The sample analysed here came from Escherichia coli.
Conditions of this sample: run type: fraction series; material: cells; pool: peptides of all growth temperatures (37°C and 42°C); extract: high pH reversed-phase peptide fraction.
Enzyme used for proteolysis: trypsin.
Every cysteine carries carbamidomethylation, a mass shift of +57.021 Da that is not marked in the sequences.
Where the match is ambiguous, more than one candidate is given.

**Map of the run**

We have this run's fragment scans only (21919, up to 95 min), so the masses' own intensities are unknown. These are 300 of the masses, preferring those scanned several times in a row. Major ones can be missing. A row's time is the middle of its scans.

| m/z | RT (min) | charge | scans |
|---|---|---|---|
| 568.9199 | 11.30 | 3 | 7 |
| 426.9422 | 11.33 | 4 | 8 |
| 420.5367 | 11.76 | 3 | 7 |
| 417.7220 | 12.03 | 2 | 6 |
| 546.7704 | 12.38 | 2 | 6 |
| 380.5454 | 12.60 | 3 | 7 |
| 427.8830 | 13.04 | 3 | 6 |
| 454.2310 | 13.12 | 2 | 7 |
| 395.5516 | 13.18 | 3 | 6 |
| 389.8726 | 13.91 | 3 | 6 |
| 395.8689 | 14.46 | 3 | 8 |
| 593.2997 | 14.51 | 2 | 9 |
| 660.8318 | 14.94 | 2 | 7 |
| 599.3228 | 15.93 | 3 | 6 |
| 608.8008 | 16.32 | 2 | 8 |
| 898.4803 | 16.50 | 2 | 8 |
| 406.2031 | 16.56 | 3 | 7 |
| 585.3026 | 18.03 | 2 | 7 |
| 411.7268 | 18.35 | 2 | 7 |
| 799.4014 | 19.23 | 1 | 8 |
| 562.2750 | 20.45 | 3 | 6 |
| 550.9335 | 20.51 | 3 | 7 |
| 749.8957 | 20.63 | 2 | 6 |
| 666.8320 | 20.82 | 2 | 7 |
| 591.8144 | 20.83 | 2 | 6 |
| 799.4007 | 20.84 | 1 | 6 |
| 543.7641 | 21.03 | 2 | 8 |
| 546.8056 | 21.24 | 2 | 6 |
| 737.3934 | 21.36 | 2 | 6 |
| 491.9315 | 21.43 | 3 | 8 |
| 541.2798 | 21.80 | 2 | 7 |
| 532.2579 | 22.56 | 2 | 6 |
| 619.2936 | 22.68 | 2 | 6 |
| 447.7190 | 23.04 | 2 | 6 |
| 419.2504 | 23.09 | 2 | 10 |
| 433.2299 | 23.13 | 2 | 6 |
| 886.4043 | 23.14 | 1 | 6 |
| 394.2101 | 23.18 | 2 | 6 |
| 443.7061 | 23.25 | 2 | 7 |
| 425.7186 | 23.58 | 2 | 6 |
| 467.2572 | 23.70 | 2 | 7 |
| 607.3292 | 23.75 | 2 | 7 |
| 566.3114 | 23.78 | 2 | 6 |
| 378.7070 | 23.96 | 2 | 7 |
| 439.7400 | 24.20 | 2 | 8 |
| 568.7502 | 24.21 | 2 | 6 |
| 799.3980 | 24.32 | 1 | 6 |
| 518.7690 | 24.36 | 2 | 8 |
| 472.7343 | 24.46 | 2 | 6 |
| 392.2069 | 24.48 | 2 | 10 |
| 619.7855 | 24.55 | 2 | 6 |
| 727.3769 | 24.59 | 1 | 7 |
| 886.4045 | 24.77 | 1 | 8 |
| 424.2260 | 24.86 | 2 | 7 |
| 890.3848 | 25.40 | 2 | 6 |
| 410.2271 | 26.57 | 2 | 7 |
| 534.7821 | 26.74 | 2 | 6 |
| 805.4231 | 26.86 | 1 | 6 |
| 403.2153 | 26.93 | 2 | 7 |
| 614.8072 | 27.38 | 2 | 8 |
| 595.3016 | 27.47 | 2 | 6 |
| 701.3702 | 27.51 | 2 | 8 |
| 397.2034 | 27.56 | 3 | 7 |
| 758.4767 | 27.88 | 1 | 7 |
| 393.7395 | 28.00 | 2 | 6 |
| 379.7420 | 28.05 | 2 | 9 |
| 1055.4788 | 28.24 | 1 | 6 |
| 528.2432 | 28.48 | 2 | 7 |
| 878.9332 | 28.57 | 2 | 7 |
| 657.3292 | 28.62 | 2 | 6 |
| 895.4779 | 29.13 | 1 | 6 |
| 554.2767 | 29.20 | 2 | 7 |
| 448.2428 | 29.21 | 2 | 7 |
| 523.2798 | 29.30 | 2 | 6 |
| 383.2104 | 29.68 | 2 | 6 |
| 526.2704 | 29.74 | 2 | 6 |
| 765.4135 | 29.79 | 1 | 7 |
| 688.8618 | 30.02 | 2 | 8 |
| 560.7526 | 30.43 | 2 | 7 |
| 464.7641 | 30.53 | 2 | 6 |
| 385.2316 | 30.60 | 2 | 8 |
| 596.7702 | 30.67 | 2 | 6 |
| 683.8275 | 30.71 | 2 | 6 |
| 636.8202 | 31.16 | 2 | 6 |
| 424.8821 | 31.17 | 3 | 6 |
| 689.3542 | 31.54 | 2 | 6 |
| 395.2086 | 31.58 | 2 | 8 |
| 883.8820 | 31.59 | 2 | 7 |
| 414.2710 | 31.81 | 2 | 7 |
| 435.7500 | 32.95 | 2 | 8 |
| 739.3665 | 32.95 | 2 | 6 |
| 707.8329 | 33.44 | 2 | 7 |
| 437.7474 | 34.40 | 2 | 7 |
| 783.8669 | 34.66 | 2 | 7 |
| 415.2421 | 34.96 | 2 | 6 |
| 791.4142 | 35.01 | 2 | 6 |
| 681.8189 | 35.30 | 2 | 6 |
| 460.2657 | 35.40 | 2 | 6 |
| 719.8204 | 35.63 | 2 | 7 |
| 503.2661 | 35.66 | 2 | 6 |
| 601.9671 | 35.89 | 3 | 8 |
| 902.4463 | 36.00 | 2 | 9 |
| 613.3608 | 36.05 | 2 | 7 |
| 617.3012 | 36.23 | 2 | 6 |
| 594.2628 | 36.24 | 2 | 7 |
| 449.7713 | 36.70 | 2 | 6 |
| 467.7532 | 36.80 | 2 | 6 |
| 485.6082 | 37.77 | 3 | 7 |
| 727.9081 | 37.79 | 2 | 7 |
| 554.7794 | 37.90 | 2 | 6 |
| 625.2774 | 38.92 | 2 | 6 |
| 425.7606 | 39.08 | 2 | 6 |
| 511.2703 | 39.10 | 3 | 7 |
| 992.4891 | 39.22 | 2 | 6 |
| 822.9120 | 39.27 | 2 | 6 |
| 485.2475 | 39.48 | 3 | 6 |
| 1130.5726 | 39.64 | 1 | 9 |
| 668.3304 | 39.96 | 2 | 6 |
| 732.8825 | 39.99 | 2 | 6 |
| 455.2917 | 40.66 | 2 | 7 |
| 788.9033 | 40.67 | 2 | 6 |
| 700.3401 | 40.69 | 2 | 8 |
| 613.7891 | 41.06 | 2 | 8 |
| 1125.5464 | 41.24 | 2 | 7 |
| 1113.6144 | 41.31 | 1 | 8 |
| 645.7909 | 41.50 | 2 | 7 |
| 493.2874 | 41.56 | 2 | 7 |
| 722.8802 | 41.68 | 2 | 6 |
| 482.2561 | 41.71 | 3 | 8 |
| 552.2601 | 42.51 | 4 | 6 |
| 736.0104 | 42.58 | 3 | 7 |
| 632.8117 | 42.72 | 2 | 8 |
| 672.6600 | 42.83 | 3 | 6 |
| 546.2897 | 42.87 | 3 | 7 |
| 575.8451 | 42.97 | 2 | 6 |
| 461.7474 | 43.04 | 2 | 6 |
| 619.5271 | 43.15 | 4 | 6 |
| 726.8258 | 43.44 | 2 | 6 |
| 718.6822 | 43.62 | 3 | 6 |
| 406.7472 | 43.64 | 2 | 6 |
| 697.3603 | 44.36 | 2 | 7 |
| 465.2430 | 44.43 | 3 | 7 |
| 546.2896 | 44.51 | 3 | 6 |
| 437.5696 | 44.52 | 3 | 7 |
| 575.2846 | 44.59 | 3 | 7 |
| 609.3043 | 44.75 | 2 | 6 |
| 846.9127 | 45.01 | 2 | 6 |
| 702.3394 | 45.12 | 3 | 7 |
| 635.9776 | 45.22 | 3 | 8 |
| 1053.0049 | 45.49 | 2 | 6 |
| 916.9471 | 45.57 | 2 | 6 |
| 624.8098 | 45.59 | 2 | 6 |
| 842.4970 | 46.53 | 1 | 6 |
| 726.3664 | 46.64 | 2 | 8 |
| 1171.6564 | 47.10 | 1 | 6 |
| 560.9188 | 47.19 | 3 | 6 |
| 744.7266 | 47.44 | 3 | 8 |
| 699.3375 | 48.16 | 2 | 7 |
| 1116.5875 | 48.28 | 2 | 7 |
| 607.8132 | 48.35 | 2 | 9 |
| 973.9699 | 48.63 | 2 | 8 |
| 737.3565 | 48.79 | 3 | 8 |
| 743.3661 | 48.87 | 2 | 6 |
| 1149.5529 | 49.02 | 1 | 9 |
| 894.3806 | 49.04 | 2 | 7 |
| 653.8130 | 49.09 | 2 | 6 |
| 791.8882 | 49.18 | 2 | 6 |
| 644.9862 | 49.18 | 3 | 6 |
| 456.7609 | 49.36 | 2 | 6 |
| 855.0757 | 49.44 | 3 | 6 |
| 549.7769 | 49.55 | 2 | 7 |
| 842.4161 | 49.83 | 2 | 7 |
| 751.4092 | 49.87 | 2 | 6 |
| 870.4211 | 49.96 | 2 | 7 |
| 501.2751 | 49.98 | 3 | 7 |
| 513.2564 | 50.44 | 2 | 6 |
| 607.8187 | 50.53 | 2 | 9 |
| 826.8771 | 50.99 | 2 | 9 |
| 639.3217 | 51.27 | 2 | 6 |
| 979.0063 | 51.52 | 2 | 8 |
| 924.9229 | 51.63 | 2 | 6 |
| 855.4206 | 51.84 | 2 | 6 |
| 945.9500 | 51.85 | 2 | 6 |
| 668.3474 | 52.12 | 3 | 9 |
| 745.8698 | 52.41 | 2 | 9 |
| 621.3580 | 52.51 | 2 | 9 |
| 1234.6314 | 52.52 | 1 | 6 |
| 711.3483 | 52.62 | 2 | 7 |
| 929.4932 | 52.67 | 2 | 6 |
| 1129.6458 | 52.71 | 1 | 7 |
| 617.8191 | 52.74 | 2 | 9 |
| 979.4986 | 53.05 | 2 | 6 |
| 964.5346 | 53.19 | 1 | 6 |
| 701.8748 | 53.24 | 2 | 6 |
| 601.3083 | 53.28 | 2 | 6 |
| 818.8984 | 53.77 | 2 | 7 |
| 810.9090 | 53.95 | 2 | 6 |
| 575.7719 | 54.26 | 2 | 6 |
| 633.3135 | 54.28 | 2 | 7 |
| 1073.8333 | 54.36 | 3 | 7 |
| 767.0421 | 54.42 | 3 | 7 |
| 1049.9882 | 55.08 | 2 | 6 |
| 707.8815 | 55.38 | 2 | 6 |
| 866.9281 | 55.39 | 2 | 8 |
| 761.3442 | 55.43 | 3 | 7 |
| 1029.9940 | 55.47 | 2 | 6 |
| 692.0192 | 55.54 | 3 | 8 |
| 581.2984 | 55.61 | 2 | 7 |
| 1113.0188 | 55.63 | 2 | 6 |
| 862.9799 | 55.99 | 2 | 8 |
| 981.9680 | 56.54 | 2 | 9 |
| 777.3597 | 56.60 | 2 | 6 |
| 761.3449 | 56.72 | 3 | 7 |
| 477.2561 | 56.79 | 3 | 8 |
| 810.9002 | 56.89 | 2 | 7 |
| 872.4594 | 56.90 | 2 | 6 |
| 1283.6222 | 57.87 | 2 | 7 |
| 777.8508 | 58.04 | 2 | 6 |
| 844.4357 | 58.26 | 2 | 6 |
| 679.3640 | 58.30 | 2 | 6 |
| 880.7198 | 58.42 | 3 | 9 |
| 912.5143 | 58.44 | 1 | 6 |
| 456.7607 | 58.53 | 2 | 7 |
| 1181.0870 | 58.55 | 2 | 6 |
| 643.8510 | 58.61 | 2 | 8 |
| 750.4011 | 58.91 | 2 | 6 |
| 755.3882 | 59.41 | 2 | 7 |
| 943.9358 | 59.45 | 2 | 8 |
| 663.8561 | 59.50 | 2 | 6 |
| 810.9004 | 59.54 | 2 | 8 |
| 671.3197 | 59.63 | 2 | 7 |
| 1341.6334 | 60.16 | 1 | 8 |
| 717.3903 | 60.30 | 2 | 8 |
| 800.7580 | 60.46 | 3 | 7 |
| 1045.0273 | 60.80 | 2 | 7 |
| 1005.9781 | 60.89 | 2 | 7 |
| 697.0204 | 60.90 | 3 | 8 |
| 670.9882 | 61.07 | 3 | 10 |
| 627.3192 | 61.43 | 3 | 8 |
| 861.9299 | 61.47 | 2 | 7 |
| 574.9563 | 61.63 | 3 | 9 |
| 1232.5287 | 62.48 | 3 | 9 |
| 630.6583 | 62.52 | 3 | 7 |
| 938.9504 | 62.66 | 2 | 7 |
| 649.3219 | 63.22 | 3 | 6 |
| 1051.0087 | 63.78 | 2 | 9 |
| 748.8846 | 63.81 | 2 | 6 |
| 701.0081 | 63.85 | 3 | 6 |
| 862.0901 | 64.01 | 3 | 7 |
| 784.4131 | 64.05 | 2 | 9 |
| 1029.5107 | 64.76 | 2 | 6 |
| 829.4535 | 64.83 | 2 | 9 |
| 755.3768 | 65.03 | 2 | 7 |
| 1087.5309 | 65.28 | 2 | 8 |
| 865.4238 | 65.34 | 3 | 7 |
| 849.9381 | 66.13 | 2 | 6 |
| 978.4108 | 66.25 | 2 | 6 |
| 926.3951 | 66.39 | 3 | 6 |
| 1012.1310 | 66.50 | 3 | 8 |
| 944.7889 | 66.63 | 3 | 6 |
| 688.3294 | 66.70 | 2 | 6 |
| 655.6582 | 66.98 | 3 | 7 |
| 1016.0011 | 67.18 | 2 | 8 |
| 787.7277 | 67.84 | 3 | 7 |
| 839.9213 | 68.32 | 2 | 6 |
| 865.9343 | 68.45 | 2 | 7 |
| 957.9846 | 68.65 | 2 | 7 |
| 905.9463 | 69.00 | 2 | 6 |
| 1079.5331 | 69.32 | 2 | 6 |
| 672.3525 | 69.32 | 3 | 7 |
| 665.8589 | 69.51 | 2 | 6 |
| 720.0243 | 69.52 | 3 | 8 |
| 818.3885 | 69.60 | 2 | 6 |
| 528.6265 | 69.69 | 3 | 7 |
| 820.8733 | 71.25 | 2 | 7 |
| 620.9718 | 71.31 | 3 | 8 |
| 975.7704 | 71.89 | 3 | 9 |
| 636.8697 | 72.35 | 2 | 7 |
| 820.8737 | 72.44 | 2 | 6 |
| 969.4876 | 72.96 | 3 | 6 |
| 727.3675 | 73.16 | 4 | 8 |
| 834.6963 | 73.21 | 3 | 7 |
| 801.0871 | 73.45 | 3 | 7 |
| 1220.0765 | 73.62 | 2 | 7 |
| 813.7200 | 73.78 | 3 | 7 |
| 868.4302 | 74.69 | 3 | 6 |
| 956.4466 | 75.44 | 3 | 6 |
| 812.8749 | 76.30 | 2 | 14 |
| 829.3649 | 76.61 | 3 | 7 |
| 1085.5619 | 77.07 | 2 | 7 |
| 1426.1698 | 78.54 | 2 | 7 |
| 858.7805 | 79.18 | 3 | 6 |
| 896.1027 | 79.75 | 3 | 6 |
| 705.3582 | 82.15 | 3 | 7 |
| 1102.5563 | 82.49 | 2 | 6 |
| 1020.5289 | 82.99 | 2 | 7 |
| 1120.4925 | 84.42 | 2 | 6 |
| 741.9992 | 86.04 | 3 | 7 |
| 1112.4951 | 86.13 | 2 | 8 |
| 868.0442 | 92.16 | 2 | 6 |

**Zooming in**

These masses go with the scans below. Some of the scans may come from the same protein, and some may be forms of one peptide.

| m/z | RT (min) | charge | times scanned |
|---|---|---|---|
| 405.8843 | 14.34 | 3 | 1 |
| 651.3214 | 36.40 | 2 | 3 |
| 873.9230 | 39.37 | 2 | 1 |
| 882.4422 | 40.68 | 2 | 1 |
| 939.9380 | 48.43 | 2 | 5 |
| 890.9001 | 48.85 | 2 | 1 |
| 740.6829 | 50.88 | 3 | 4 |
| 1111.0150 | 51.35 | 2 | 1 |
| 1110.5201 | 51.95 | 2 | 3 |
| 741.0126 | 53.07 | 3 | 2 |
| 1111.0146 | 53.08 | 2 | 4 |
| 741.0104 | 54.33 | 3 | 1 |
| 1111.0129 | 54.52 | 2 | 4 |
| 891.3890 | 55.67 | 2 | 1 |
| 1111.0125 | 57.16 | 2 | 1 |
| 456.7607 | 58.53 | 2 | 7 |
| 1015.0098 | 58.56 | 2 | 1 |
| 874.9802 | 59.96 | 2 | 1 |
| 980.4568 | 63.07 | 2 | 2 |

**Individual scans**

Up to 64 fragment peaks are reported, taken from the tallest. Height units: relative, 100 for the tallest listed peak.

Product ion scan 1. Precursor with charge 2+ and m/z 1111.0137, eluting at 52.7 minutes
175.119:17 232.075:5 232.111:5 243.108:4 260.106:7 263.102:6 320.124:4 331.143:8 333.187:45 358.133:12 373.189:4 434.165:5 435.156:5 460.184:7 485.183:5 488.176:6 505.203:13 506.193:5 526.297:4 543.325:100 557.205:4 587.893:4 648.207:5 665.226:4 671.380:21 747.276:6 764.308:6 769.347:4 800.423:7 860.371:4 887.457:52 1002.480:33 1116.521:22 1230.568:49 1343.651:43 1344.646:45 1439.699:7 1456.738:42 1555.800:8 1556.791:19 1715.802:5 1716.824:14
Identified fragments: -
Top hit: no peptide assigned

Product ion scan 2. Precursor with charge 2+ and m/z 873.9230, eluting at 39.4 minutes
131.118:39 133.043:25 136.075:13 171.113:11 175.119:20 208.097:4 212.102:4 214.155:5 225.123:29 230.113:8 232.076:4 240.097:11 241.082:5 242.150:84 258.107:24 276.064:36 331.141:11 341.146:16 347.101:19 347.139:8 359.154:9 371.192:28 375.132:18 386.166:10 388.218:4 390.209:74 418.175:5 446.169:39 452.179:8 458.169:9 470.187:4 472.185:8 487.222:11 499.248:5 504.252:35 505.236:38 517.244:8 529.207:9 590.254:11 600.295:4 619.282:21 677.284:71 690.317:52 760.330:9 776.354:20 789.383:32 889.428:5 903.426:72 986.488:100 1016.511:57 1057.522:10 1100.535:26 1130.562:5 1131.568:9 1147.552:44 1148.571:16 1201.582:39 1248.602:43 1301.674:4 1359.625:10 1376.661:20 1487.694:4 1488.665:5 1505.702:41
Identified fragments:
- 175.12: y1 +R
- 390.21: y4 +SGA
- 504.25: y5 +N
- 619.28: y6 +D
- 690.32: y7 +A
- 789.38: y8 +V
- 903.43: y9 +N
- 1016.51: y10 +L
- 1147.55: y11 +M
- 1248.60: y12 +T
- 1376.66: y13 +Q
- 1505.70: y14 +E
- 242.15: b2 +IQ
- 371.19: b3 +E
- 499.25: b4 +Q
- 600.30: b5 +T
- 487.22: y5-NH3
- 1359.63: y13-NH3
- 1487.69: y14-H2O
- 1488.67: y14-NH3
- 225.12: b2-NH3
- 214.16: a2
- 171.11: int VA
- 212.10: int QT-H2O
- 230.11: int QT
- 240.10: int QE-H2O
- 258.11: int QE
- 341.15: int EQT-H2O
- 359.15: int EQT
- 386.17: int QEQ
Top hit: IQEQTMLNVADNSGAR (confident)
Protein: Large ribosomal subunit protein uL14 (rplN, P0ADY5)

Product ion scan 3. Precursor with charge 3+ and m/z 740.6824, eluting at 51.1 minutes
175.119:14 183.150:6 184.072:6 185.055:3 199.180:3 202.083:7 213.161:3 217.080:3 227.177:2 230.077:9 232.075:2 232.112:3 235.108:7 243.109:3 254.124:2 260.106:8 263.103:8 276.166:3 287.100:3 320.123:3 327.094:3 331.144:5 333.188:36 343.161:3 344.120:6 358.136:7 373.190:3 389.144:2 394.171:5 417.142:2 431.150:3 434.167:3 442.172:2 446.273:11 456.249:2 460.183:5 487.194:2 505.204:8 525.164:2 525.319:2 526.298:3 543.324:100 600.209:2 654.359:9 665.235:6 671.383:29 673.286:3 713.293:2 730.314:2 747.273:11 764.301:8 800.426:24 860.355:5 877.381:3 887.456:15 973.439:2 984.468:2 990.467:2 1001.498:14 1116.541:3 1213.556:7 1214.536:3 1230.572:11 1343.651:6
Identified fragments:
- 175.12: y1 +R
- 276.17: y2 +T
- 333.19: y3 +G
- 446.27: y4 +I
- 543.32: y5 +P
- 671.38: y6 +Q
- 800.43: y7 +E
- 887.46: y8 +S
- 1001.50: y9 +N
- 1230.57: y11 +NN[+0.9840]
- 1343.65: y12 +L
- 263.10: b2 +FD
- 320.12: b3 +G
- 434.17: b4 +N
- 505.20: b5 +A
- 665.24: b6 +C
- 764.30: b7 +V
- 877.38: b8 +L
- 990.47: b9 +L
- 525.32: y5-H2O
- 526.30: y5-NH3
- 654.36: y6-NH3
- 984.47: y9-NH3
- 1213.56: y11-NH3
- 417.14: b4-NH3
- 487.19: b5-H2O
- 747.27: b7-NH3
- 860.36: b8-NH3
- 973.44: b9-NH3
- 235.11: a2
- 184.07: int NS-H2O
- 199.18: int LL-CO
- 202.08: int NS
- 213.16: int VL
- 217.08: int SE
- 227.18: int LL
- 230.08: int NN[+0.9840]
- 232.08: int AC
- 232.11: int CV-CO
- 243.11: int GNA
- 260.11: int CV
- 287.10: int DGN
- 331.14: int ACV
- 343.16: int LNN[+0.9840]
- 344.12: int NN[+0.9840]N
- 358.14: int DGNA
- 373.19: int CVL
- 431.15: int NN[+0.9840]NS
Top hit: FDGNACVLLNN[+0.9840]NSEQPIGTR (fairly confident) / FDGNACVLLN[+0.9840]NNSEQPIGTR (doubtful)
Too few site-determining ions to place the modification firmly.
Protein: Large ribosomal subunit protein uL14 (rplN, P0ADY5)

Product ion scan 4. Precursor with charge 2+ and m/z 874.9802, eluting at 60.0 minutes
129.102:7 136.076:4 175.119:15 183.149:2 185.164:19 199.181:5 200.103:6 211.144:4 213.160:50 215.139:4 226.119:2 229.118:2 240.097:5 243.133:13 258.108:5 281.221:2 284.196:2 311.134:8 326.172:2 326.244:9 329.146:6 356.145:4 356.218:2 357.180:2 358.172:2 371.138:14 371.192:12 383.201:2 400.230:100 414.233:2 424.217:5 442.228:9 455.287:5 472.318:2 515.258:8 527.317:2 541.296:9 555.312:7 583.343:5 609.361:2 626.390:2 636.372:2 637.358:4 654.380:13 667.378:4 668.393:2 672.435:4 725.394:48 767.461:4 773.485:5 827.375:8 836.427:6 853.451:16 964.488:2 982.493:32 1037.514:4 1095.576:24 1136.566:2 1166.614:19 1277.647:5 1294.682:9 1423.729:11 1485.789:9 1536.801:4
Identified fragments:
- 175.12: y1 +R
- 400.23: y3 +PQ
- 515.26: y4 +D
- 725.39: y6 +PL
- 853.45: y7 +Q
- 982.49: y8 +E
- 1095.58: y9 +I
- 1166.61: y10 +A
- 1294.68: y11 +Q
- 1423.73: y12 +E
- 1536.80: y13 +I
- 213.16: b2 +VL
- 326.24: b3 +I
- 455.29: b4 +E
- 583.34: b5 +Q
- 654.38: b6 +A
- 767.46: b7 +I
- 383.20: y3-NH3
- 836.43: y7-NH3
- 964.49: y8-H2O
- 1277.65: y11-NH3
- 636.37: b6-H2O
- 637.36: b6-NH3
- 185.16: a2
- 626.39: a6
- 183.15: int PL-CO
- 200.10: int QA
- 211.14: int PL
- 215.14: int IE-CO
- 226.12: int QP
- 229.12: int LD
- 240.10: int EQ-H2O
- 243.13: int IE
- 258.11: int EQ
- 311.13: int EQA-H2O
- 326.17: int PLD
- 329.15: int EQA
- 356.22: int LIE
- 371.19: int IEQ
- 442.23: int IEQA
Top hit: VLIEQAIEQPLDPQR (confident)
Protein: Inner membrane protein YebE (yebE, P33218)

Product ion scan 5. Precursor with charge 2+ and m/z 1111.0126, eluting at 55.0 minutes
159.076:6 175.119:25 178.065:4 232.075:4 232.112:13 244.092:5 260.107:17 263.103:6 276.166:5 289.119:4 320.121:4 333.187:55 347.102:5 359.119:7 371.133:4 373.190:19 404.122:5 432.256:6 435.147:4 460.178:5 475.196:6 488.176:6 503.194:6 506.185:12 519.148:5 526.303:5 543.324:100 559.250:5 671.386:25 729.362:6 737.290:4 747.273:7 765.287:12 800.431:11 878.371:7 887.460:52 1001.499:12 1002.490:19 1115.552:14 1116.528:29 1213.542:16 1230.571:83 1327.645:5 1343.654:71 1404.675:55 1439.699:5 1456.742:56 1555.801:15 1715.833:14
Compared with scan 3, this peptide measures about 0.99 Da heavier. Shared peaks include scan 3's y2, y3, y5, y6, y7, y8, y11 and y12. Moved by the same mass: scan 3's b4 to 435.15, b5 to 506.19, b7 to 765.29, b8 to 878.37, y9 to 1002.49.
Identified fragments:
- 175.12: y1 +R
- 276.17: y2 +T
- 333.19: y3 +G
- 543.32: y5 +PI
- 671.39: y6 +Q
- 800.43: y7 +E
- 887.46: y8 +S
- 1002.49: y9 +N[+0.9840]
- 1116.53: y10 +N
- 1230.57: y11 +N
- 1343.65: y12 +L
- 1456.74: y13 +L
- 1555.80: y14 +V
- 1715.83: y15 +C
- 263.10: b2 +FD
- 320.12: b3 +G
- 435.15: b4 +N[+0.9840]
- 506.19: b5 +A
- 765.29: b7 +CV
- 878.37: b8 +L
- 526.30: y5-NH3
- 1213.54: y11-NH3
- 1439.70: y13-NH3
- 488.18: b5-H2O
- 747.27: b7-H2O
- 737.29: a7
- 159.08: int GT
- 232.08: int AC
- 232.11: int CV-CO
- 244.09: int GN[+0.9840]A
- 260.11: int CV
- 347.10: int N[+0.9840]AC
- 359.12: int DGN[+0.9840]A
- 373.19: int CVL
- 404.12: int GN[+0.9840]AC
Top hit: FDGN[+0.9840]ACVLLNNN[+0.9840]SEQPIGTR (fairly confident) / FDGN[+0.9840]ACVLLNN[+0.9840]NSEQPIGTR (doubtful)
Too few site-determining ions to place the modification firmly.
Protein: Large ribosomal subunit protein uL14 (rplN, P0ADY5)

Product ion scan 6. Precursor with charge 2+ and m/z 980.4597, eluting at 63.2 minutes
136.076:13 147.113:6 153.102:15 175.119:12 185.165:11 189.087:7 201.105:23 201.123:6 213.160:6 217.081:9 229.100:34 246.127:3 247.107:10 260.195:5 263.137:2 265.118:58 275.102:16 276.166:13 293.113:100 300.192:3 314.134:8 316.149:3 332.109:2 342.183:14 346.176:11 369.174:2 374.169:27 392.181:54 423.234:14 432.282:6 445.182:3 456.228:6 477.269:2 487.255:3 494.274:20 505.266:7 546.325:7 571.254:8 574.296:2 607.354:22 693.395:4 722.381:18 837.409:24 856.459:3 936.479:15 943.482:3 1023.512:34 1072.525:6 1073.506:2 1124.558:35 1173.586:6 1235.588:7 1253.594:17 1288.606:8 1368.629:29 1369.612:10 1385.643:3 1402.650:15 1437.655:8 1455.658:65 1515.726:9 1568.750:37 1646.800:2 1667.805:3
Identified fragments:
- 175.12: y1 +R
- 276.17: y2 +T
- 423.23: y3 +F
- 494.27: y4 +A
- 607.35: y5 +I
- 722.38: y6 +D
- 837.41: y7 +D
- 936.48: y8 +V
- 1023.51: y9 +S
- 1124.56: y10 +T
- 1253.59: y11 +E
- 1368.63: y12 +D
- 1455.66: y13 +S
- 1568.75: y14 +L
- 1667.81: y15 +V
- 293.11: b2 +EY
- 392.18: b3 +V
- 505.27: b4 +L
- 1235.59: y11-H2O
- 1437.66: y13-H2O
- 275.10: b2-H2O
- 374.17: b3-H2O
- 487.26: b4-H2O
- 265.12: a2
- 477.27: a4
- 185.17: int VL-CO
- 189.09: int TS
- 201.12: int LS
- 213.16: int VL
- 263.14: int YV
- 300.19: int VLS
- 316.15: int LSD
- 332.11: int SDE
- 136.08: imm. Y
Top hit: EYVLSDETSVDDIAFTR (confident)
Protein: Ethanolamine ammonia-lyase large subunit (eutB, P0AEJ7)
Likely interfering peptide: SEPMLNDTESYFNTAIK/2 at m/z 980.45, with y1 147.11, b2 217.08, y2 260.20, b3 314.13, y4 432.28, y5 546.33, y6 693.40, y7 856.46, y8 943.48, y9 1072.53, y11 1288.61, y12 1402.65, y13 1515.73

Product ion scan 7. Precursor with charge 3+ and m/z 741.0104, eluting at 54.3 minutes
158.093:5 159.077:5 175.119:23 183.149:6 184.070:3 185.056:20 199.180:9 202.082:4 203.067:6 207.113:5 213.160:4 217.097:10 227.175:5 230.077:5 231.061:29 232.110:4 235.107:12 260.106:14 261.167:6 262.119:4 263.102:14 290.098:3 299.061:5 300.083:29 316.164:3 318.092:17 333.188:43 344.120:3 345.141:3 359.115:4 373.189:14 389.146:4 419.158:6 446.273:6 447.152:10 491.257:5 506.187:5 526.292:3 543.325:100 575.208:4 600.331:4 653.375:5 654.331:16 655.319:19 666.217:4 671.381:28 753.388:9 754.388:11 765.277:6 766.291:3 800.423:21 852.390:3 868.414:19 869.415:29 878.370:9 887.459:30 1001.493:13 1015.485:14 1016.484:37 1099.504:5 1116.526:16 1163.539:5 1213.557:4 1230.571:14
The same neutral mass as scan 5, at another charge. A modification may sit on another residue here, which would move the fragments between the two sites. Recurring here: that scan's y1, y3, y5, y6, y7, y8, y10 and y11.
Identified fragments:
- 175.12: y1 +R
- 333.19: y3 +GT
- 446.27: y4 +I
- 543.33: y5 +P
- 671.38: y6 +Q
- 800.42: y7 +E
- 887.46: y8 +S
- 1001.49: y9 +N
- 1116.53: y10 +N[+0.9840]
- 1230.57: y11 +N
- 263.10: b2 +FD
- 506.19: b5 +GN[+0.9840]A
- 666.22: b6 +C
- 878.37: b8 +VL
- 158.09: y1-NH3
- 316.16: y3-NH3
- 526.29: y5-NH3
- 653.38: y6-H2O
- 1099.50: y10-NH3
- 235.11: a2
- 159.08: int GT
- 184.07: int NS-H2O
- 199.18: int LL-CO
- 202.08: int NS
- 213.16: int VL
- 227.18: int LL
- 230.08: int NN[+0.9840]
- 232.11: int CV-CO
- 260.11: int CV
- 344.12: int NN[+0.9840]N
- 345.14: int SEQ
- 373.19: int CVL
Top hit: FDGN[+0.9840]ACVLLNN[+0.9840]NSEQPIGTR (fairly confident)
Protein: Large ribosomal subunit protein uL14 (rplN, P0ADY5)

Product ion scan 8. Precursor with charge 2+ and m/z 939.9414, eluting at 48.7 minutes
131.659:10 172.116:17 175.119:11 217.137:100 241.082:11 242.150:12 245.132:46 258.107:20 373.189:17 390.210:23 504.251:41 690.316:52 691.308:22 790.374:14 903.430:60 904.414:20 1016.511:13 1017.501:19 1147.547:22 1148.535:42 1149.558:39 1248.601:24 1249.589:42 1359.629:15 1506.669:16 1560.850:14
Identified fragments:
- 175.12: y1 +R
- 390.21: y4 +SGA
- 504.25: y5 +N
- 690.32: y7 +AD
- 904.41: y9 +N[+0.9840]V
- 1017.50: y10 +L
- 1148.54: y11 +M
- 1249.59: y12 +T
- 1506.67: y14 +EQ
- 245.13: b2 +MI
- 373.19: b3 +Q
- 1359.63: y13-H2O
- 217.14: a2
- 242.15: int IQ
- 258.11: int QE
Top hit: MIQEQTMLN[+0.9840]VADNSGAR (doubtful) / MIQEQTMLNVADNSGAR via the M+1 peak (doubtful) / MIQEQ[+0.9840]TMLNVADNSGAR (doubtful) / MIQEQTMLNVADN[+0.9840]SGAR (doubtful)
Protein: Large ribosomal subunit protein uL14 (rplN, P0ADY5), if the peptide is right

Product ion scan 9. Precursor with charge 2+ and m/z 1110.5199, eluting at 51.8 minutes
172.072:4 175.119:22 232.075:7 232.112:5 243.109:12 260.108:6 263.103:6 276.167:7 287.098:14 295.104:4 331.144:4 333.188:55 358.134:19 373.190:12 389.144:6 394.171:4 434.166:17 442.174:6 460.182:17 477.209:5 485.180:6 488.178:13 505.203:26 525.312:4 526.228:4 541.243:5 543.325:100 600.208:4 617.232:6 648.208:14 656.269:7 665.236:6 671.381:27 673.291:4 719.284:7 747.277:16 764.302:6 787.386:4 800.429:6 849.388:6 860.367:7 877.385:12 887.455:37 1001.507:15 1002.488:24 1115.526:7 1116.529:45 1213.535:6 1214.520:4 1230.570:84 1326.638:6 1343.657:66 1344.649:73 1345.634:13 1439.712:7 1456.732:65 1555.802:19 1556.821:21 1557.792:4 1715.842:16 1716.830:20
Same neutral mass as scan 3, in a different charge state. A modification may sit on another residue here, which would move the fragments between the two sites. Recurring here: scan 3's y2, y3, y5, y6, y7, y8, y11 and y12.
Identified fragments:
- 175.12: y1 +R
- 276.17: y2 +T
- 333.19: y3 +G
- 543.33: y5 +PI
- 671.38: y6 +Q
- 800.43: y7 +E
- 887.46: y8 +S
- 1002.49: y9 +N[+0.9840]
- 1116.53: y10 +N
- 1230.57: y11 +N
- 1343.66: y12 +L
- 1456.73: y13 +L
- 1555.80: y14 +V
- 1715.84: y15 +C
- 263.10: b2 +FD
- 434.17: b4 +GN
- 505.20: b5 +A
- 665.24: b6 +C
- 764.30: b7 +V
- 877.39: b8 +L
- 525.31: y5-H2O
- 1213.54: y11-NH3
- 1326.64: y12-NH3
- 1439.71: y13-NH3
- 488.18: b5-NH3
- 648.21: b6-NH3
- 747.28: b7-NH3
- 860.37: b8-NH3
- 477.21: a5
- 849.39: a8
- 172.07: int GN
- 232.08: int AC
- 232.11: int CV-CO
- 243.11: int GNA
- 260.11: int CV
- 287.10: int DGN
- 331.14: int ACV
- 358.13: int DGNA
- 373.19: int CVL
Top hit: FDGNACVLLNNN[+0.9840]SEQPIGTR (fairly confident) / FDGNACVLLNN[+0.9840]NSEQPIGTR (doubtful)
Too few site-determining ions to place the modification firmly.
Protein: Large ribosomal subunit protein uL14 (rplN, P0ADY5)

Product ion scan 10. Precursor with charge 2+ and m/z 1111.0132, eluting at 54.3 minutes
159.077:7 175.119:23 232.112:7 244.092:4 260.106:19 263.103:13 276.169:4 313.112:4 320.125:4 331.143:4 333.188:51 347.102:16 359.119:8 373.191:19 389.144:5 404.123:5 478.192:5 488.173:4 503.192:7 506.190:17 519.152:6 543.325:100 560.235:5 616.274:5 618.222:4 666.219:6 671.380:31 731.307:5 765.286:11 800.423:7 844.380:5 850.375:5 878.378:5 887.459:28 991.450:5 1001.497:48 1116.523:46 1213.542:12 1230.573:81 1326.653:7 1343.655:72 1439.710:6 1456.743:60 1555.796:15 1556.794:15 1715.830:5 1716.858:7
The same precursor as scan 5. A modification may sit on another residue here, which would move the fragments between the two sites. Shared peaks include scan 5's y7, y8, y10, y11, y12, y13, y14 and y15.
Identified fragments:
- 175.12: y1 +R
- 276.17: y2 +T
- 333.19: y3 +G
- 543.33: y5 +PI
- 671.38: y6 +Q
- 800.42: y7 +E
- 887.46: y8 +S
- 1001.50: y9 +N
- 1116.52: y10 +N[+0.9840]
- 1230.57: y11 +N
- 1343.66: y12 +L
- 1456.74: y13 +L
- 1555.80: y14 +V
- 1715.83: y15 +C
- 263.10: b2 +FD
- 320.13: b3 +G
- 506.19: b5 +N[+0.9840]A
- 666.22: b6 +C
- 765.29: b7 +V
- 878.38: b8 +L
- 991.45: b9 +L
- 1213.54: y11-NH3
- 1326.65: y12-NH3
- 1439.71: y13-NH3
- 488.17: b5-H2O
- 478.19: a5
- 850.38: a8
- 159.08: int GT
- 232.11: int CV-CO
- 244.09: int GN[+0.9840]A
- 260.11: int CV
- 331.14: int ACV
- 347.10: int N[+0.9840]AC
- 359.12: int DGN[+0.9840]A
- 373.19: int CVL
- 404.12: int GN[+0.9840]AC
- 1556.79: y14 isotope
Top hit: FDGN[+0.9840]ACVLLNN[+0.9840]NSEQPIGTR (fairly confident)
Protein: Large ribosomal subunit protein uL14 (rplN, P0ADY5)

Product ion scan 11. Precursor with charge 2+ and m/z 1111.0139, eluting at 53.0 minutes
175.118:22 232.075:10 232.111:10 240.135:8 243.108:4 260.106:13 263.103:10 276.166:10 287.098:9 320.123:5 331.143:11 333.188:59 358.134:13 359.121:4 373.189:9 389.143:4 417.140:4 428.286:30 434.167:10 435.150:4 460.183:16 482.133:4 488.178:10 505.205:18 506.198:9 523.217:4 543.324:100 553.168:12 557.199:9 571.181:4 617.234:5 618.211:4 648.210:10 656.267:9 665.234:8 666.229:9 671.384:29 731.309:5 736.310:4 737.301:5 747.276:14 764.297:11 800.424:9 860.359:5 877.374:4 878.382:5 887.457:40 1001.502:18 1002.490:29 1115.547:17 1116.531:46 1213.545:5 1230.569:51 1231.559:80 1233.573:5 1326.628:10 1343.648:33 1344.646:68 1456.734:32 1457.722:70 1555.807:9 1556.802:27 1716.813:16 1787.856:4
The same precursor as scan 10. A modification may sit on another residue here, which would move the fragments between the two sites. The peaks in common include scan 10's y1, y2, y3, y5, y6, y7, y8 and y10.
Identified fragments:
- 175.12: y1 +R
- 276.17: y2 +T
- 333.19: y3 +G
- 543.32: y5 +PI
- 671.38: y6 +Q
- 800.42: y7 +E
- 887.46: y8 +S
- 1002.49: y9 +N[+0.9840]
- 1116.53: y10 +N
- 1231.56: y11 +N[+0.9840]
- 1344.65: y12 +L
- 1457.72: y13 +L
- 1556.80: y14 +V
- 1716.81: y15 +C
- 1787.86: y16 +A
- 263.10: b2 +FD
- 320.12: b3 +G
- 434.17: b4 +N
- 505.21: b5 +A
- 665.23: b6 +C
- 764.30: b7 +V
- 1213.55: y11-H2O
- 1326.63: y12-H2O
- 417.14: b4-NH3
- 488.18: b5-NH3
- 648.21: b6-NH3
- 747.28: b7-NH3
- 860.36: b8-NH3
- 736.31: a7
- 232.08: int AC
- 232.11: int CV-CO
- 243.11: int GNA
- 260.11: int CV
- 287.10: int DGN
- 331.14: int ACV
- 358.13: int DGNA
- 373.19: int CVL
Top hit: FDGNACVLLN[+0.9840]NN[+0.9840]SEQPIGTR (tentative) / FDGNACVLLN[+0.9840]N[+0.9840]NSEQPIGTR (doubtful)
Too few site-determining ions to place the modification firmly.
Protein: Large ribosomal subunit protein uL14 (rplN, P0ADY5)

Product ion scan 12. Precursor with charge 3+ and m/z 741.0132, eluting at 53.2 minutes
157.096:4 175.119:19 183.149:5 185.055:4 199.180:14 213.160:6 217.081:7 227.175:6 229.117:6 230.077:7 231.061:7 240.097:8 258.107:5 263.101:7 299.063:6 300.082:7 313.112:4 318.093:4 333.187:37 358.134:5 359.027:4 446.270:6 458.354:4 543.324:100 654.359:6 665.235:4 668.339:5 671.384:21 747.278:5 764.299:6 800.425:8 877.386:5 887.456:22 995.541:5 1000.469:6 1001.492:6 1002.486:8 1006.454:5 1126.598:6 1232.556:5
Identified fragments:
- 175.12: y1 +R
- 333.19: y3 +GT
- 446.27: y4 +I
- 543.32: y5 +P
- 671.38: y6 +Q
- 800.43: y7 +E
- 887.46: y8 +S
- 1002.49: y9 +N[+0.9840]
- 263.10: b2 +FD
- 665.24: b6
- 764.30: b7 +V
- 877.39: b8 +L
- 654.36: y6-NH3
- 747.28: b7-NH3
- 199.18: int LL-CO
- 213.16: int VL
- 217.08: int SE
- 227.18: int LL
- 229.12: int LN[+0.9840]
- 230.08: int N[+0.9840]N
- 240.10: int EQ-H2O
- 258.11: int EQ
- 358.13: int DGNA
Top hit: FDGNACVLLN[+0.9840]NN[+0.9840]SEQPIGTR (doubtful) / FDGNACVLLNN[+0.9840]N[+0.9840]SEQPIGTR (doubtful) / FDGNACVLLNNN[+0.9840]SEQPIGTR via the M+1 peak (doubtful) / FDGNACVLLN[+0.9840]N[+0.9840]NSEQPIGTR (doubtful)
Protein: Large ribosomal subunit protein uL14 (rplN, P0ADY5)

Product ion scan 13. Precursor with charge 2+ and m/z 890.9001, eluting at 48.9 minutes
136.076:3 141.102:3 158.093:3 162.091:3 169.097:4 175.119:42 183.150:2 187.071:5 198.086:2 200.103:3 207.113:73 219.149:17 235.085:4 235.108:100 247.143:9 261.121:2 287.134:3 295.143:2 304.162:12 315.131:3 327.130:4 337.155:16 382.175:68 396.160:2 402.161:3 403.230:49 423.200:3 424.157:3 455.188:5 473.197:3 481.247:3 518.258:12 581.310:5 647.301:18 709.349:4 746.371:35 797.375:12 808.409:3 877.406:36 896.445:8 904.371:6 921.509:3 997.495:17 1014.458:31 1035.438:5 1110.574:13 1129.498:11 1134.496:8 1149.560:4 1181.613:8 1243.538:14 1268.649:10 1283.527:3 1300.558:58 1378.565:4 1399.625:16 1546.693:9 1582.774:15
Identified fragments:
- 175.12: y1 +R
- 304.16: y2 +E
- 403.23: y3 +V
- 518.26: y4 +D
- 647.30: y5 +E
- 746.37: y6 +V
- 877.41: y7 +M
- 1014.46: y8 +H
- 1129.50: y9 +D
- 1243.54: y10 +N
- 1300.56: y11 +G
- 1399.63: y12 +V
- 1546.69: y13 +F
- 235.11: b2 +SF
- 382.18: b3 +F
- 481.25: b4 +V
- 1035.44: b9
- 1134.50: b10 +V
- 1378.57: b12 +ED
- 158.09: y1-NH3
- 287.13: y2-NH3
- 1283.53: y11-NH3
- 207.11: a2
- 219.15: int FV-CO
- 247.14: int FV
- 295.14: int FF
- 424.16: int GNDH
Top hit: SFFVGNDHMVEDVER (confident)
Protein: Fructose-1,6-bisphosphatase class 1 (fbp, Q8XCF0)

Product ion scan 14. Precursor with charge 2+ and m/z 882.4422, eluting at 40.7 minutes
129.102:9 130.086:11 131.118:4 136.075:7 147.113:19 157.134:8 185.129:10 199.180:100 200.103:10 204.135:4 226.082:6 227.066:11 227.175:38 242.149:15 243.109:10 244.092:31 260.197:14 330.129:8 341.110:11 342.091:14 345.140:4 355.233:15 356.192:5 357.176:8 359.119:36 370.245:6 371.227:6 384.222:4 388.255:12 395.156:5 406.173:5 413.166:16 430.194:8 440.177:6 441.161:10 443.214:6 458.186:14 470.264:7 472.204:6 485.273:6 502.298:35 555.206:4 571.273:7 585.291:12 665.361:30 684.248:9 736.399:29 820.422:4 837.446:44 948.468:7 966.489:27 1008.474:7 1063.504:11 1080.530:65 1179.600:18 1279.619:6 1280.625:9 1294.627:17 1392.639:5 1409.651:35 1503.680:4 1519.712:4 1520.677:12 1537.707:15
Identified fragments:
- 147.11: y1 +K
- 260.20: y2 +I
- 388.26: y3 +Q
- 502.30: y4 +N
- 665.36: y5 +Y
- 736.40: y6 +A
- 837.45: y7 +T
- 966.49: y8 +E
- 1080.53: y9 +N
- 1179.60: y10 +V
- 1294.63: y11 +D
- 1409.65: y12 +D
- 1537.71: y13 +Q
- 227.18: b2 +LI
- 355.23: b3 +Q
- 470.26: b4 +D
- 585.29: b5 +D
- 129.10: y1-H2O
- 130.09: y1-NH3
- 370.25: y3-H2O
- 371.23: y3-NH3
- 485.27: y4-NH3
- 820.42: y7-NH3
- 1063.50: y9-NH3
- 1519.71: y13-H2O
- 1520.68: y13-NH3
- 199.18: a2
- 242.15: int IQ
- 243.11: int NQ
- 244.09: int QD
- 330.13: int DDV
- 345.14: int NET
- 356.19: int NQI
- 357.18: int IQD
- 359.12: int QDD
- 406.17: int YNQ
- 458.19: int QDDV
- 472.20: int IQDD
- 136.08: imm. Y
Top hit: LIQDDVNETAYNQIK (confident)
Protein: Ethanolamine ammonia-lyase large subunit (eutB, P0AEJ7)

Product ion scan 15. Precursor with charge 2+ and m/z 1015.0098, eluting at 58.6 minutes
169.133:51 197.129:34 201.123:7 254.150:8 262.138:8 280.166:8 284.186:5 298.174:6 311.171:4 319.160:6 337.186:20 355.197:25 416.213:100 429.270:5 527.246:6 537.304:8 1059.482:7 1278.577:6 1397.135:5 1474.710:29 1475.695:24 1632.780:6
Identified fragments:
- 262.14: y2 +N[+0.9840]K
- 319.16: y3 +G
- 416.21: y4 +P
- 1278.58: y11
- 1474.71: y13 +PV
- 1632.78: y15 +GT
- 201.12: b2 +VT
- 298.17: b3 +P
- 527.25: y5-NH3
- 280.17: b3-H2O
- 537.30: b6-H2O
- 169.13: int PV-CO
- 197.13: int PV
- 254.15: int PVG
- 355.20: int TPVG
Top hit: VTPVGTPVTEEDFLQPGN[+0.9840]K (fairly confident)
Protein: Fructose-1,6-bisphosphatase class 1 (fbp, Q8XCF0)

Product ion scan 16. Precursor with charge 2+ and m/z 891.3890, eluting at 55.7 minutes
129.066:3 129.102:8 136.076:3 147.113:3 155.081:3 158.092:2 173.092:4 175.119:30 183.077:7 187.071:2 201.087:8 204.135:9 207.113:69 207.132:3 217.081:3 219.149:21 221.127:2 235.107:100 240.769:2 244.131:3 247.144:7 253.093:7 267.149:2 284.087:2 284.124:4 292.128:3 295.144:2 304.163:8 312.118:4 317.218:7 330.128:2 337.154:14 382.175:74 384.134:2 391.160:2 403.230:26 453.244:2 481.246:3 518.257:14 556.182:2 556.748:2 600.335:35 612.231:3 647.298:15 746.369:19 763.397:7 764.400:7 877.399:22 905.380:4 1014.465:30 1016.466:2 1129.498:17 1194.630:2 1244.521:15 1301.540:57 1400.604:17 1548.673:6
Compared with scan 13, the neutral mass is about 0.98 Da heavier. Recurring here: that scan's y2, y3, y4, y5, y6, y7, y8 and y9. Moved by the same mass: scan 13's y10 to 1244.52, y11 to 1301.54, y12 to 1400.60.
Identified fragments:
- 175.12: y1 +R
- 304.16: y2 +E
- 403.23: y3 +V
- 518.26: y4 +D
- 647.30: y5 +E
- 746.37: y6 +V
- 877.40: y7 +M
- 1014.47: y8 +H
- 1129.50: y9 +D
- 1244.52: y10 +N[+0.9840]
- 1301.54: y11 +G
- 1400.60: y12 +V
- 235.11: b2 +SF
- 382.18: b3 +F
- 481.25: b4 +V
- 905.38: b8
- 158.09: y1-NH3
- 207.11: a2
- 219.15: int FV-CO
- 247.14: int FV
- 253.09: int DH
- 267.15: int FF-CO
- 295.14: int FF
- 384.13: int DHM
Top hit: SFFVGN[+0.9840]DHMVEDVER (confident)
Protein: Fructose-1,6-bisphosphatase class 1 (fbp, Q8XCF0)

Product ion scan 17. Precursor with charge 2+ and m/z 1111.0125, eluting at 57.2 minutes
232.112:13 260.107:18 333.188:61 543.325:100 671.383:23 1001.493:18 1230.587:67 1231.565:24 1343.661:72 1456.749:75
The same precursor as scan 5, but 2 min later. A modification may sit on another residue here, which would move the fragments between the two sites. The peaks in common include that scan's y3, y5, y6, y11, y12 and y13.
Identified fragments:
- 333.19: y3 +GTR
- 543.33: y5 +PI
- 671.38: y6 +Q
- 1001.49: y9 +NSE
- 1230.59: y11 +NN[+0.9840]
- 1343.66: y12 +L
- 1456.75: y13 +L
- 232.11: int CV-CO
- 260.11: int CV
Top hit: FDGN[+0.9840]ACVLLNN[+0.9840]NSEQPIGTR (leaning) / FDGN[+0.9840]ACVLLN[+0.9840]NNSEQPIGTR (doubtful)
Too few site-determining ions to place the modification firmly.
Protein: Large ribosomal subunit protein uL14 (rplN, P0ADY5)

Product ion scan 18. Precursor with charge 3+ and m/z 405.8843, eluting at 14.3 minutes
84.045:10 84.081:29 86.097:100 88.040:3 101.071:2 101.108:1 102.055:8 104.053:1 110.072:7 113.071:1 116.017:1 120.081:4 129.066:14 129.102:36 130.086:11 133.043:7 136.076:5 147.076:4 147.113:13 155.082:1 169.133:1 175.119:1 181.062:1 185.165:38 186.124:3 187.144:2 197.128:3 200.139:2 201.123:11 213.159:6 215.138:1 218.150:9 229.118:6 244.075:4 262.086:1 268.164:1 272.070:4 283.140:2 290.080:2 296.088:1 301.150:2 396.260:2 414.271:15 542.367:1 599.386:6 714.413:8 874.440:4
Identified fragments: -
Top hit: not identified

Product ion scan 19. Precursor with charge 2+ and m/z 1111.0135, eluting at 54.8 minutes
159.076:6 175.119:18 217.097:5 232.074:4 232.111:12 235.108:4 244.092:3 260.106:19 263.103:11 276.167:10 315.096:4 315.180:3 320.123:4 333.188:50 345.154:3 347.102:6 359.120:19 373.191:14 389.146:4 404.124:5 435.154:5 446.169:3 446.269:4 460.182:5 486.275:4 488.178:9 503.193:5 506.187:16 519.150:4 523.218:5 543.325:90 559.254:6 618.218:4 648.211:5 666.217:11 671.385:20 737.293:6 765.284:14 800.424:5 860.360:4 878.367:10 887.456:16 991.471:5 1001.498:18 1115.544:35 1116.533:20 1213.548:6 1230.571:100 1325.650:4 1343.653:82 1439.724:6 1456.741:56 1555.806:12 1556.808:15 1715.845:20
The same precursor as scan 10 and at about the same time. A modification may sit on another residue here, which would move the fragments between the two sites. Shared peaks include scan 10's y7, y8, y9, y11, y12, y13, y14 and y15.
Identified fragments:
- 175.12: y1 +R
- 276.17: y2 +T
- 333.19: y3 +G
- 446.27: y4 +I
- 543.33: y5 +P
- 671.39: y6 +Q
- 800.42: y7 +E
- 887.46: y8 +S
- 1001.50: y9 +N
- 1115.54: y10 +N
- 1230.57: y11 +N[+0.9840]
- 1343.65: y12 +L
- 1456.74: y13 +L
- 1555.81: y14 +V
- 1715.85: y15 +C
- 263.10: b2 +FD
- 320.12: b3 +G
- 435.15: b4 +N[+0.9840]
- 506.19: b5 +A
- 666.22: b6 +C
- 765.28: b7 +V
- 878.37: b8 +L
- 315.18: y3-H2O
- 1213.55: y11-NH3
- 1325.65: y12-H2O
- 1439.72: y13-NH3
- 488.18: b5-H2O
- 648.21: b6-H2O
- 860.36: b8-H2O
- 235.11: a2
- 737.29: a7
- 159.08: int GT
- 232.07: int AC
- 232.11: int CV-CO
- 244.09: int GN[+0.9840]A
- 260.11: int CV
- 347.10: int N[+0.9840]AC
- 359.12: int DGN[+0.9840]A
- 373.19: int CVL
- 404.12: int GN[+0.9840]AC
- 446.17: int N[+0.9840]ACV
- 486.28: int CVLL
- 1556.81: y14 isotope
Top hit: FDGN[+0.9840]ACVLLN[+0.9840]NNSEQPIGTR (tentative) / FDGN[+0.9840]ACVLLNN[+0.9840]NSEQPIGTR (tentative)
Too few site-determining ions to place the modification firmly.
Protein: Large ribosomal subunit protein uL14 (rplN, P0ADY5)

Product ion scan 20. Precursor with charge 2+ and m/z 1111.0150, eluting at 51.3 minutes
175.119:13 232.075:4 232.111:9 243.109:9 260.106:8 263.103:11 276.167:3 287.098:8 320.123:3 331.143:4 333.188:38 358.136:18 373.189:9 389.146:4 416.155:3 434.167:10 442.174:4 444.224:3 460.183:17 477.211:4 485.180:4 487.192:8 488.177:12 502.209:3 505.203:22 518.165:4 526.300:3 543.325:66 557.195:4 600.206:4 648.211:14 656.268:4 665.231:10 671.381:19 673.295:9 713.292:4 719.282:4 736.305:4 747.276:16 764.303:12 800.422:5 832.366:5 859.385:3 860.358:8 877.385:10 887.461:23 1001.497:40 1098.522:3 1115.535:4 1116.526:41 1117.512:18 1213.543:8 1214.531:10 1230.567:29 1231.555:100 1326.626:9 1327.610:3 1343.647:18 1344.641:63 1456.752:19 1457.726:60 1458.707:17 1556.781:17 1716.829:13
The same precursor as scan 10, but 3 min earlier. A modification may sit on another residue here, which would move the fragments between the two sites. Recurring here: that scan's y2, y3, y5, y6, y7, y8, y9 and y10.
Identified fragments:
- 175.12: y1 +R
- 276.17: y2 +T
- 333.19: y3 +G
- 543.33: y5 +PI
- 671.38: y6 +Q
- 800.42: y7 +E
- 887.46: y8 +S
- 1001.50: y9 +N
- 1116.53: y10 +N[+0.9840]
- 1231.56: y11 +N[+0.9840]
- 1344.64: y12 +L
- 1457.73: y13 +L
- 1556.78: y14 +V
- 1716.83: y15 +C
- 263.10: b2 +FD
- 320.12: b3 +G
- 434.17: b4 +N
- 505.20: b5 +A
- 665.23: b6 +C
- 764.30: b7 +V
- 877.39: b8 +L
- 526.30: y5-NH3
- 1098.52: y10-H2O
- 1213.54: y11-H2O
- 1214.53: y11-NH3
- 1326.63: y12-H2O
- 1327.61: y12-NH3
- 416.16: b4-H2O
- 487.19: b5-H2O
- 488.18: b5-NH3
- 648.21: b6-NH3
- 747.28: b7-NH3
- 859.39: b8-H2O
- 860.36: b8-NH3
- 477.21: a5
- 736.31: a7
- 232.08: int AC
- 232.11: int CV-CO
- 243.11: int GNA
- 260.11: int CV
- 287.10: int DGN
- 331.14: int ACV
- 358.14: int DGNA
- 373.19: int CVL
- 444.22: int ACVL
Top hit: FDGNACVLLN[+0.9840]N[+0.9840]NSEQPIGTR (confident)
Protein: Large ribosomal subunit protein uL14 (rplN, P0ADY5)

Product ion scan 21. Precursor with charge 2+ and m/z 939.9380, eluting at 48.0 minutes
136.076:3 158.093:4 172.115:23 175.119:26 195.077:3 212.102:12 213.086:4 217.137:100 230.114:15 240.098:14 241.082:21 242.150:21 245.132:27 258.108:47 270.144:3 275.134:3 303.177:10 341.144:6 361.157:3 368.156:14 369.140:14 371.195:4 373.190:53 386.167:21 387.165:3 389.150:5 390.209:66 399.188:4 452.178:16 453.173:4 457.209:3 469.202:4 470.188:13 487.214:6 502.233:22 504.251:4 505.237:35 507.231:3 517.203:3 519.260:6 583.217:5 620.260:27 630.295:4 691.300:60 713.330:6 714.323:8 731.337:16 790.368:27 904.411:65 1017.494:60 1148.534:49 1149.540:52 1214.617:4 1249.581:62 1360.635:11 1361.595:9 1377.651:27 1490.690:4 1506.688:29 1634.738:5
Compared with scan 2, this peptide measures about 132.03 Da heavier. Shared peaks include scan 2's y1 and y4. Shifted by that mass: that scan's y10 to 1148.53 (y11 here).
Identified fragments:
- 175.12: y1 +R
- 303.18: y3 +GA
- 390.21: y4 +S
- 505.24: y5 +N[+0.9840]
- 620.26: y6 +D
- 691.30: y7 +A
- 790.37: y8 +V
- 904.41: y9 +N
- 1017.49: y10 +L
- 1148.53: y11 +M
- 1249.58: y12 +T
- 1377.65: y13 +Q
- 1506.69: y14 +E
- 1634.74: y15 +Q
- 245.13: b2 +MI
- 373.19: b3 +Q
- 502.23: b4 +E
- 630.30: b5 +Q
- 731.34: b6 +T
- 158.09: y1-NH3
- 713.33: b6-H2O
- 217.14: a2
- 212.10: int QT-H2O
- 230.11: int QT
- 240.10: int QE-H2O
- 242.15: int IQ
- 258.11: int QE
- 368.16: int QEQ-H2O
- 371.20: int IQE
- 386.17: int QEQ
- 487.21: int QEQT
- 1149.54: y11 isotope
Top hit: MIQEQTMLNVADN[+0.9840]SGAR (confident)
Protein: Large ribosomal subunit protein uL14 (rplN, P0ADY5)

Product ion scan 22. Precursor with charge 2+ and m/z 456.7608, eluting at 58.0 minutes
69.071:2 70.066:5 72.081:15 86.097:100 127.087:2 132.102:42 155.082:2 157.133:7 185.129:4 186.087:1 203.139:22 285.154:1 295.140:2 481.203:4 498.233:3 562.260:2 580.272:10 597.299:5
Identified fragments:
- 132.10: y1 +L
- 203.14: y2 +A
- 155.08: b2 +GP
- 498.23: b6
- 597.30: b7 +V
- 185.13: y2-H2O
- 295.14: b4-H2O
- 481.20: b6-NH3
- 580.27: b7-NH3
- 127.09: a2
- 186.09: int AN
- 285.15: int ANV
- 70.07: imm. P
- 72.08: imm. V
- 86.10: imm. L/I
Top hit: GPSAANVIAL (confident)
Protein: Cold shock-like protein CspE (cspE, P0A974)

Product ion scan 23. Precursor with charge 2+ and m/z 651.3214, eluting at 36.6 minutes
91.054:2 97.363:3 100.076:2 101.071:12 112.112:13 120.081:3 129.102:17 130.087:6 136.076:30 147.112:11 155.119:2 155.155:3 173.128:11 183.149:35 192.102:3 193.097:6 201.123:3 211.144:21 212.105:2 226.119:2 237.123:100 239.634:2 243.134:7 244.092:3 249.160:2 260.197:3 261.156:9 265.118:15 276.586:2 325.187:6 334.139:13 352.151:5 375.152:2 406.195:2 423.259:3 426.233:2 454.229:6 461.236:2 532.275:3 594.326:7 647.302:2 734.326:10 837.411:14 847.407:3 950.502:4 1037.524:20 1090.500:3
Identified fragments:
- 147.11: y1 +K
- 260.20: y2 +I
- 423.26: y3 +Y
- 594.33: y5 +GN
- 837.41: y7 +NE
- 950.50: y8 +I
- 1037.52: y9 +S
- 265.12: b2 +TY
- 352.15: b3 +S
- 129.10: y1-H2O
- 130.09: y1-NH3
- 334.14: b3-H2O
- 237.12: a2
- 173.13: int SI-CO
- 201.12: int SI
- 244.09: int NE
- 136.08: imm. Y
Top hit: TYSINEGNYIK (confident)
Protein: Fructose-1,6-bisphosphatase class 1 (fbp, Q8XCF0)

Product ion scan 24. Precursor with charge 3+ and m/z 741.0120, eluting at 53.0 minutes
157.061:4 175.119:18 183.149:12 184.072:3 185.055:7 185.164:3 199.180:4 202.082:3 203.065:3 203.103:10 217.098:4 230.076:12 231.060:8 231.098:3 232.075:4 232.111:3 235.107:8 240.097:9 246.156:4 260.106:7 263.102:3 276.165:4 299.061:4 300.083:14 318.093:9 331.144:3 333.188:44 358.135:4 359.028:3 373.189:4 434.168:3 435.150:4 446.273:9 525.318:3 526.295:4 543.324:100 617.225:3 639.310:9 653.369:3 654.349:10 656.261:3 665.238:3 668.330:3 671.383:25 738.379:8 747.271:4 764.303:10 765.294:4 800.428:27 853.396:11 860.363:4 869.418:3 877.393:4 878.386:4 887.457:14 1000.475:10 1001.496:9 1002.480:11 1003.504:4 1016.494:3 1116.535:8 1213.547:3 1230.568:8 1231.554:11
Identified fragments:
- 175.12: y1 +R
- 276.17: y2 +T
- 333.19: y3 +G
- 446.27: y4 +I
- 543.32: y5 +P
- 671.38: y6 +Q
- 800.43: y7 +E
- 887.46: y8 +S
- 1001.50: y9 +N
- 1116.54: y10 +N[+0.9840]
- 1231.55: y11 +N[+0.9840]
- 263.10: b2 +FD
- 434.17: b4 +GN
- 665.24: b6 +AC
- 764.30: b7 +V
- 877.39: b8 +L
- 525.32: y5-H2O
- 526.30: y5-NH3
- 653.37: y6-H2O
- 654.35: y6-NH3
- 1213.55: y11-H2O
- 747.27: b7-NH3
- 860.36: b8-NH3
- 235.11: a2
- 184.07: int NS-H2O
- 202.08: int NS
- 203.07: int N[+0.9840]N[+0.9840]-CO
- 230.08: int N[+0.9840]N
- 231.06: int N[+0.9840]N[+0.9840]
- 232.08: int AC
- 232.11: int CV-CO
- 260.11: int CV
- 331.14: int ACV
- 358.14: int DGNA
- 373.19: int CVL
Top hit: FDGNACVLLN[+0.9840]N[+0.9840]NSEQPIGTR (tentative) / FDGNACVLLN[+0.9840]NN[+0.9840]SEQPIGTR (tentative) / FDGNACVLLNNN[+0.9840]SEQPIGTR via the M+1 peak (doubtful)
Protein: Large ribosomal subunit protein uL14 (rplN, P0ADY5)

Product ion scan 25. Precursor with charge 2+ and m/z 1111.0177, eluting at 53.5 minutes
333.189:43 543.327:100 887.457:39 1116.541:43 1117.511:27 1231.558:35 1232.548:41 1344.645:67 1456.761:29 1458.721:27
Identified fragments:
- 333.19: y3 +GTR
- 543.33: y5 +PI
- 887.46: y8 +SEQ
- 1116.54: y10 +NN[+0.9840]
- 1231.56: y11 +N[+0.9840]
- 1344.65: y12 +L
Top hit: FDGNACVLLN[+0.9840]NN[+0.9840]SEQPIGTR (tentative) / FDGNACVLLNN[+0.9840]N[+0.9840]SEQPIGTR (doubtful) / FDGNACVLLN[+0.9840]N[+0.9840]NSEQPIGTR (doubtful)
Too few site-determining ions to place the modification firmly.
Protein: Large ribosomal subunit protein uL14 (rplN, P0ADY5)

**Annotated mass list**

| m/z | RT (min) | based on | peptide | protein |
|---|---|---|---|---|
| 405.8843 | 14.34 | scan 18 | not assigned | - |
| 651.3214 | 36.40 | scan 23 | TYSINEGNYIK | fbp |
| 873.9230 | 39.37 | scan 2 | IQEQTMLNVADNSGAR | rplN |
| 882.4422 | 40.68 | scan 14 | LIQDDVNETAYNQIK | eutB |
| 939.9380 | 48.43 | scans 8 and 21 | MIQEQTMLNVADN[+0.9840]SGAR | rplN |
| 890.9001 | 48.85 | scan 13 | SFFVGNDHMVEDVER | fbp |
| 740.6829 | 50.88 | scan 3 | FDGNACVLLNN[+0.9840]NSEQPIGTR (site uncertain) | rplN |
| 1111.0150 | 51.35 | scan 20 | FDGNACVLLN[+0.9840]N[+0.9840]NSEQPIGTR | rplN |
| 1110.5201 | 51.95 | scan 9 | FDGNACVLLNNN[+0.9840]SEQPIGTR (site uncertain) | rplN |
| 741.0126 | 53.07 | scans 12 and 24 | FDGNACVLLN[+0.9840]N[+0.9840]NSEQPIGTR (modification uncertain) | rplN |
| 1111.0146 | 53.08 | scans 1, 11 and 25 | FDGNACVLLN[+0.9840]NN[+0.9840]SEQPIGTR (site uncertain) | rplN |
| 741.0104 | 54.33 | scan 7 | FDGN[+0.9840]ACVLLNN[+0.9840]NSEQPIGTR | rplN |
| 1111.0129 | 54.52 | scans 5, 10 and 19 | FDGN[+0.9840]ACVLLNN[+0.9840]NSEQPIGTR | rplN |
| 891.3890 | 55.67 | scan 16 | SFFVGN[+0.9840]DHMVEDVER | fbp |
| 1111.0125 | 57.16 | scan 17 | FDGN[+0.9840]ACVLLNN[+0.9840]NSEQPIGTR (site uncertain) | rplN |
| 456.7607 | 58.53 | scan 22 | GPSAANVIAL | cspE |
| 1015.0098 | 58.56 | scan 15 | VTPVGTPVTEEDFLQPGN[+0.9840]K | fbp |
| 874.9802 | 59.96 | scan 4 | VLIEQAIEQPLDPQR | yebE |
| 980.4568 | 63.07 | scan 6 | EYVLSDETSVDDIAFTR | eutB |

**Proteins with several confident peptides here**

- Scans 2, 3, 5, 7, 9, 10, 11, 12, 17, 19, 20, 21, 24 and 25: 3 peptides of Large ribosomal subunit protein uL14 (rplN, P0ADY5). These scans cover residues 1-17 and 79-98 of its 123 residues. Scan 8 may belong here too.
- Scans 6 and 14: 2 peptides of Ethanolamine ammonia-lyase large subunit (eutB, P0AEJ7). These scans cover residues 75-89 and 98-114 of its 453 residues.
- Scans 13, 15, 16 and 23: 3 peptides of Fructose-1,6-bisphosphatase class 1 (fbp, Q8XCF0). These scans cover residues 134-152, 202-212 and 310-324 of its 332 residues.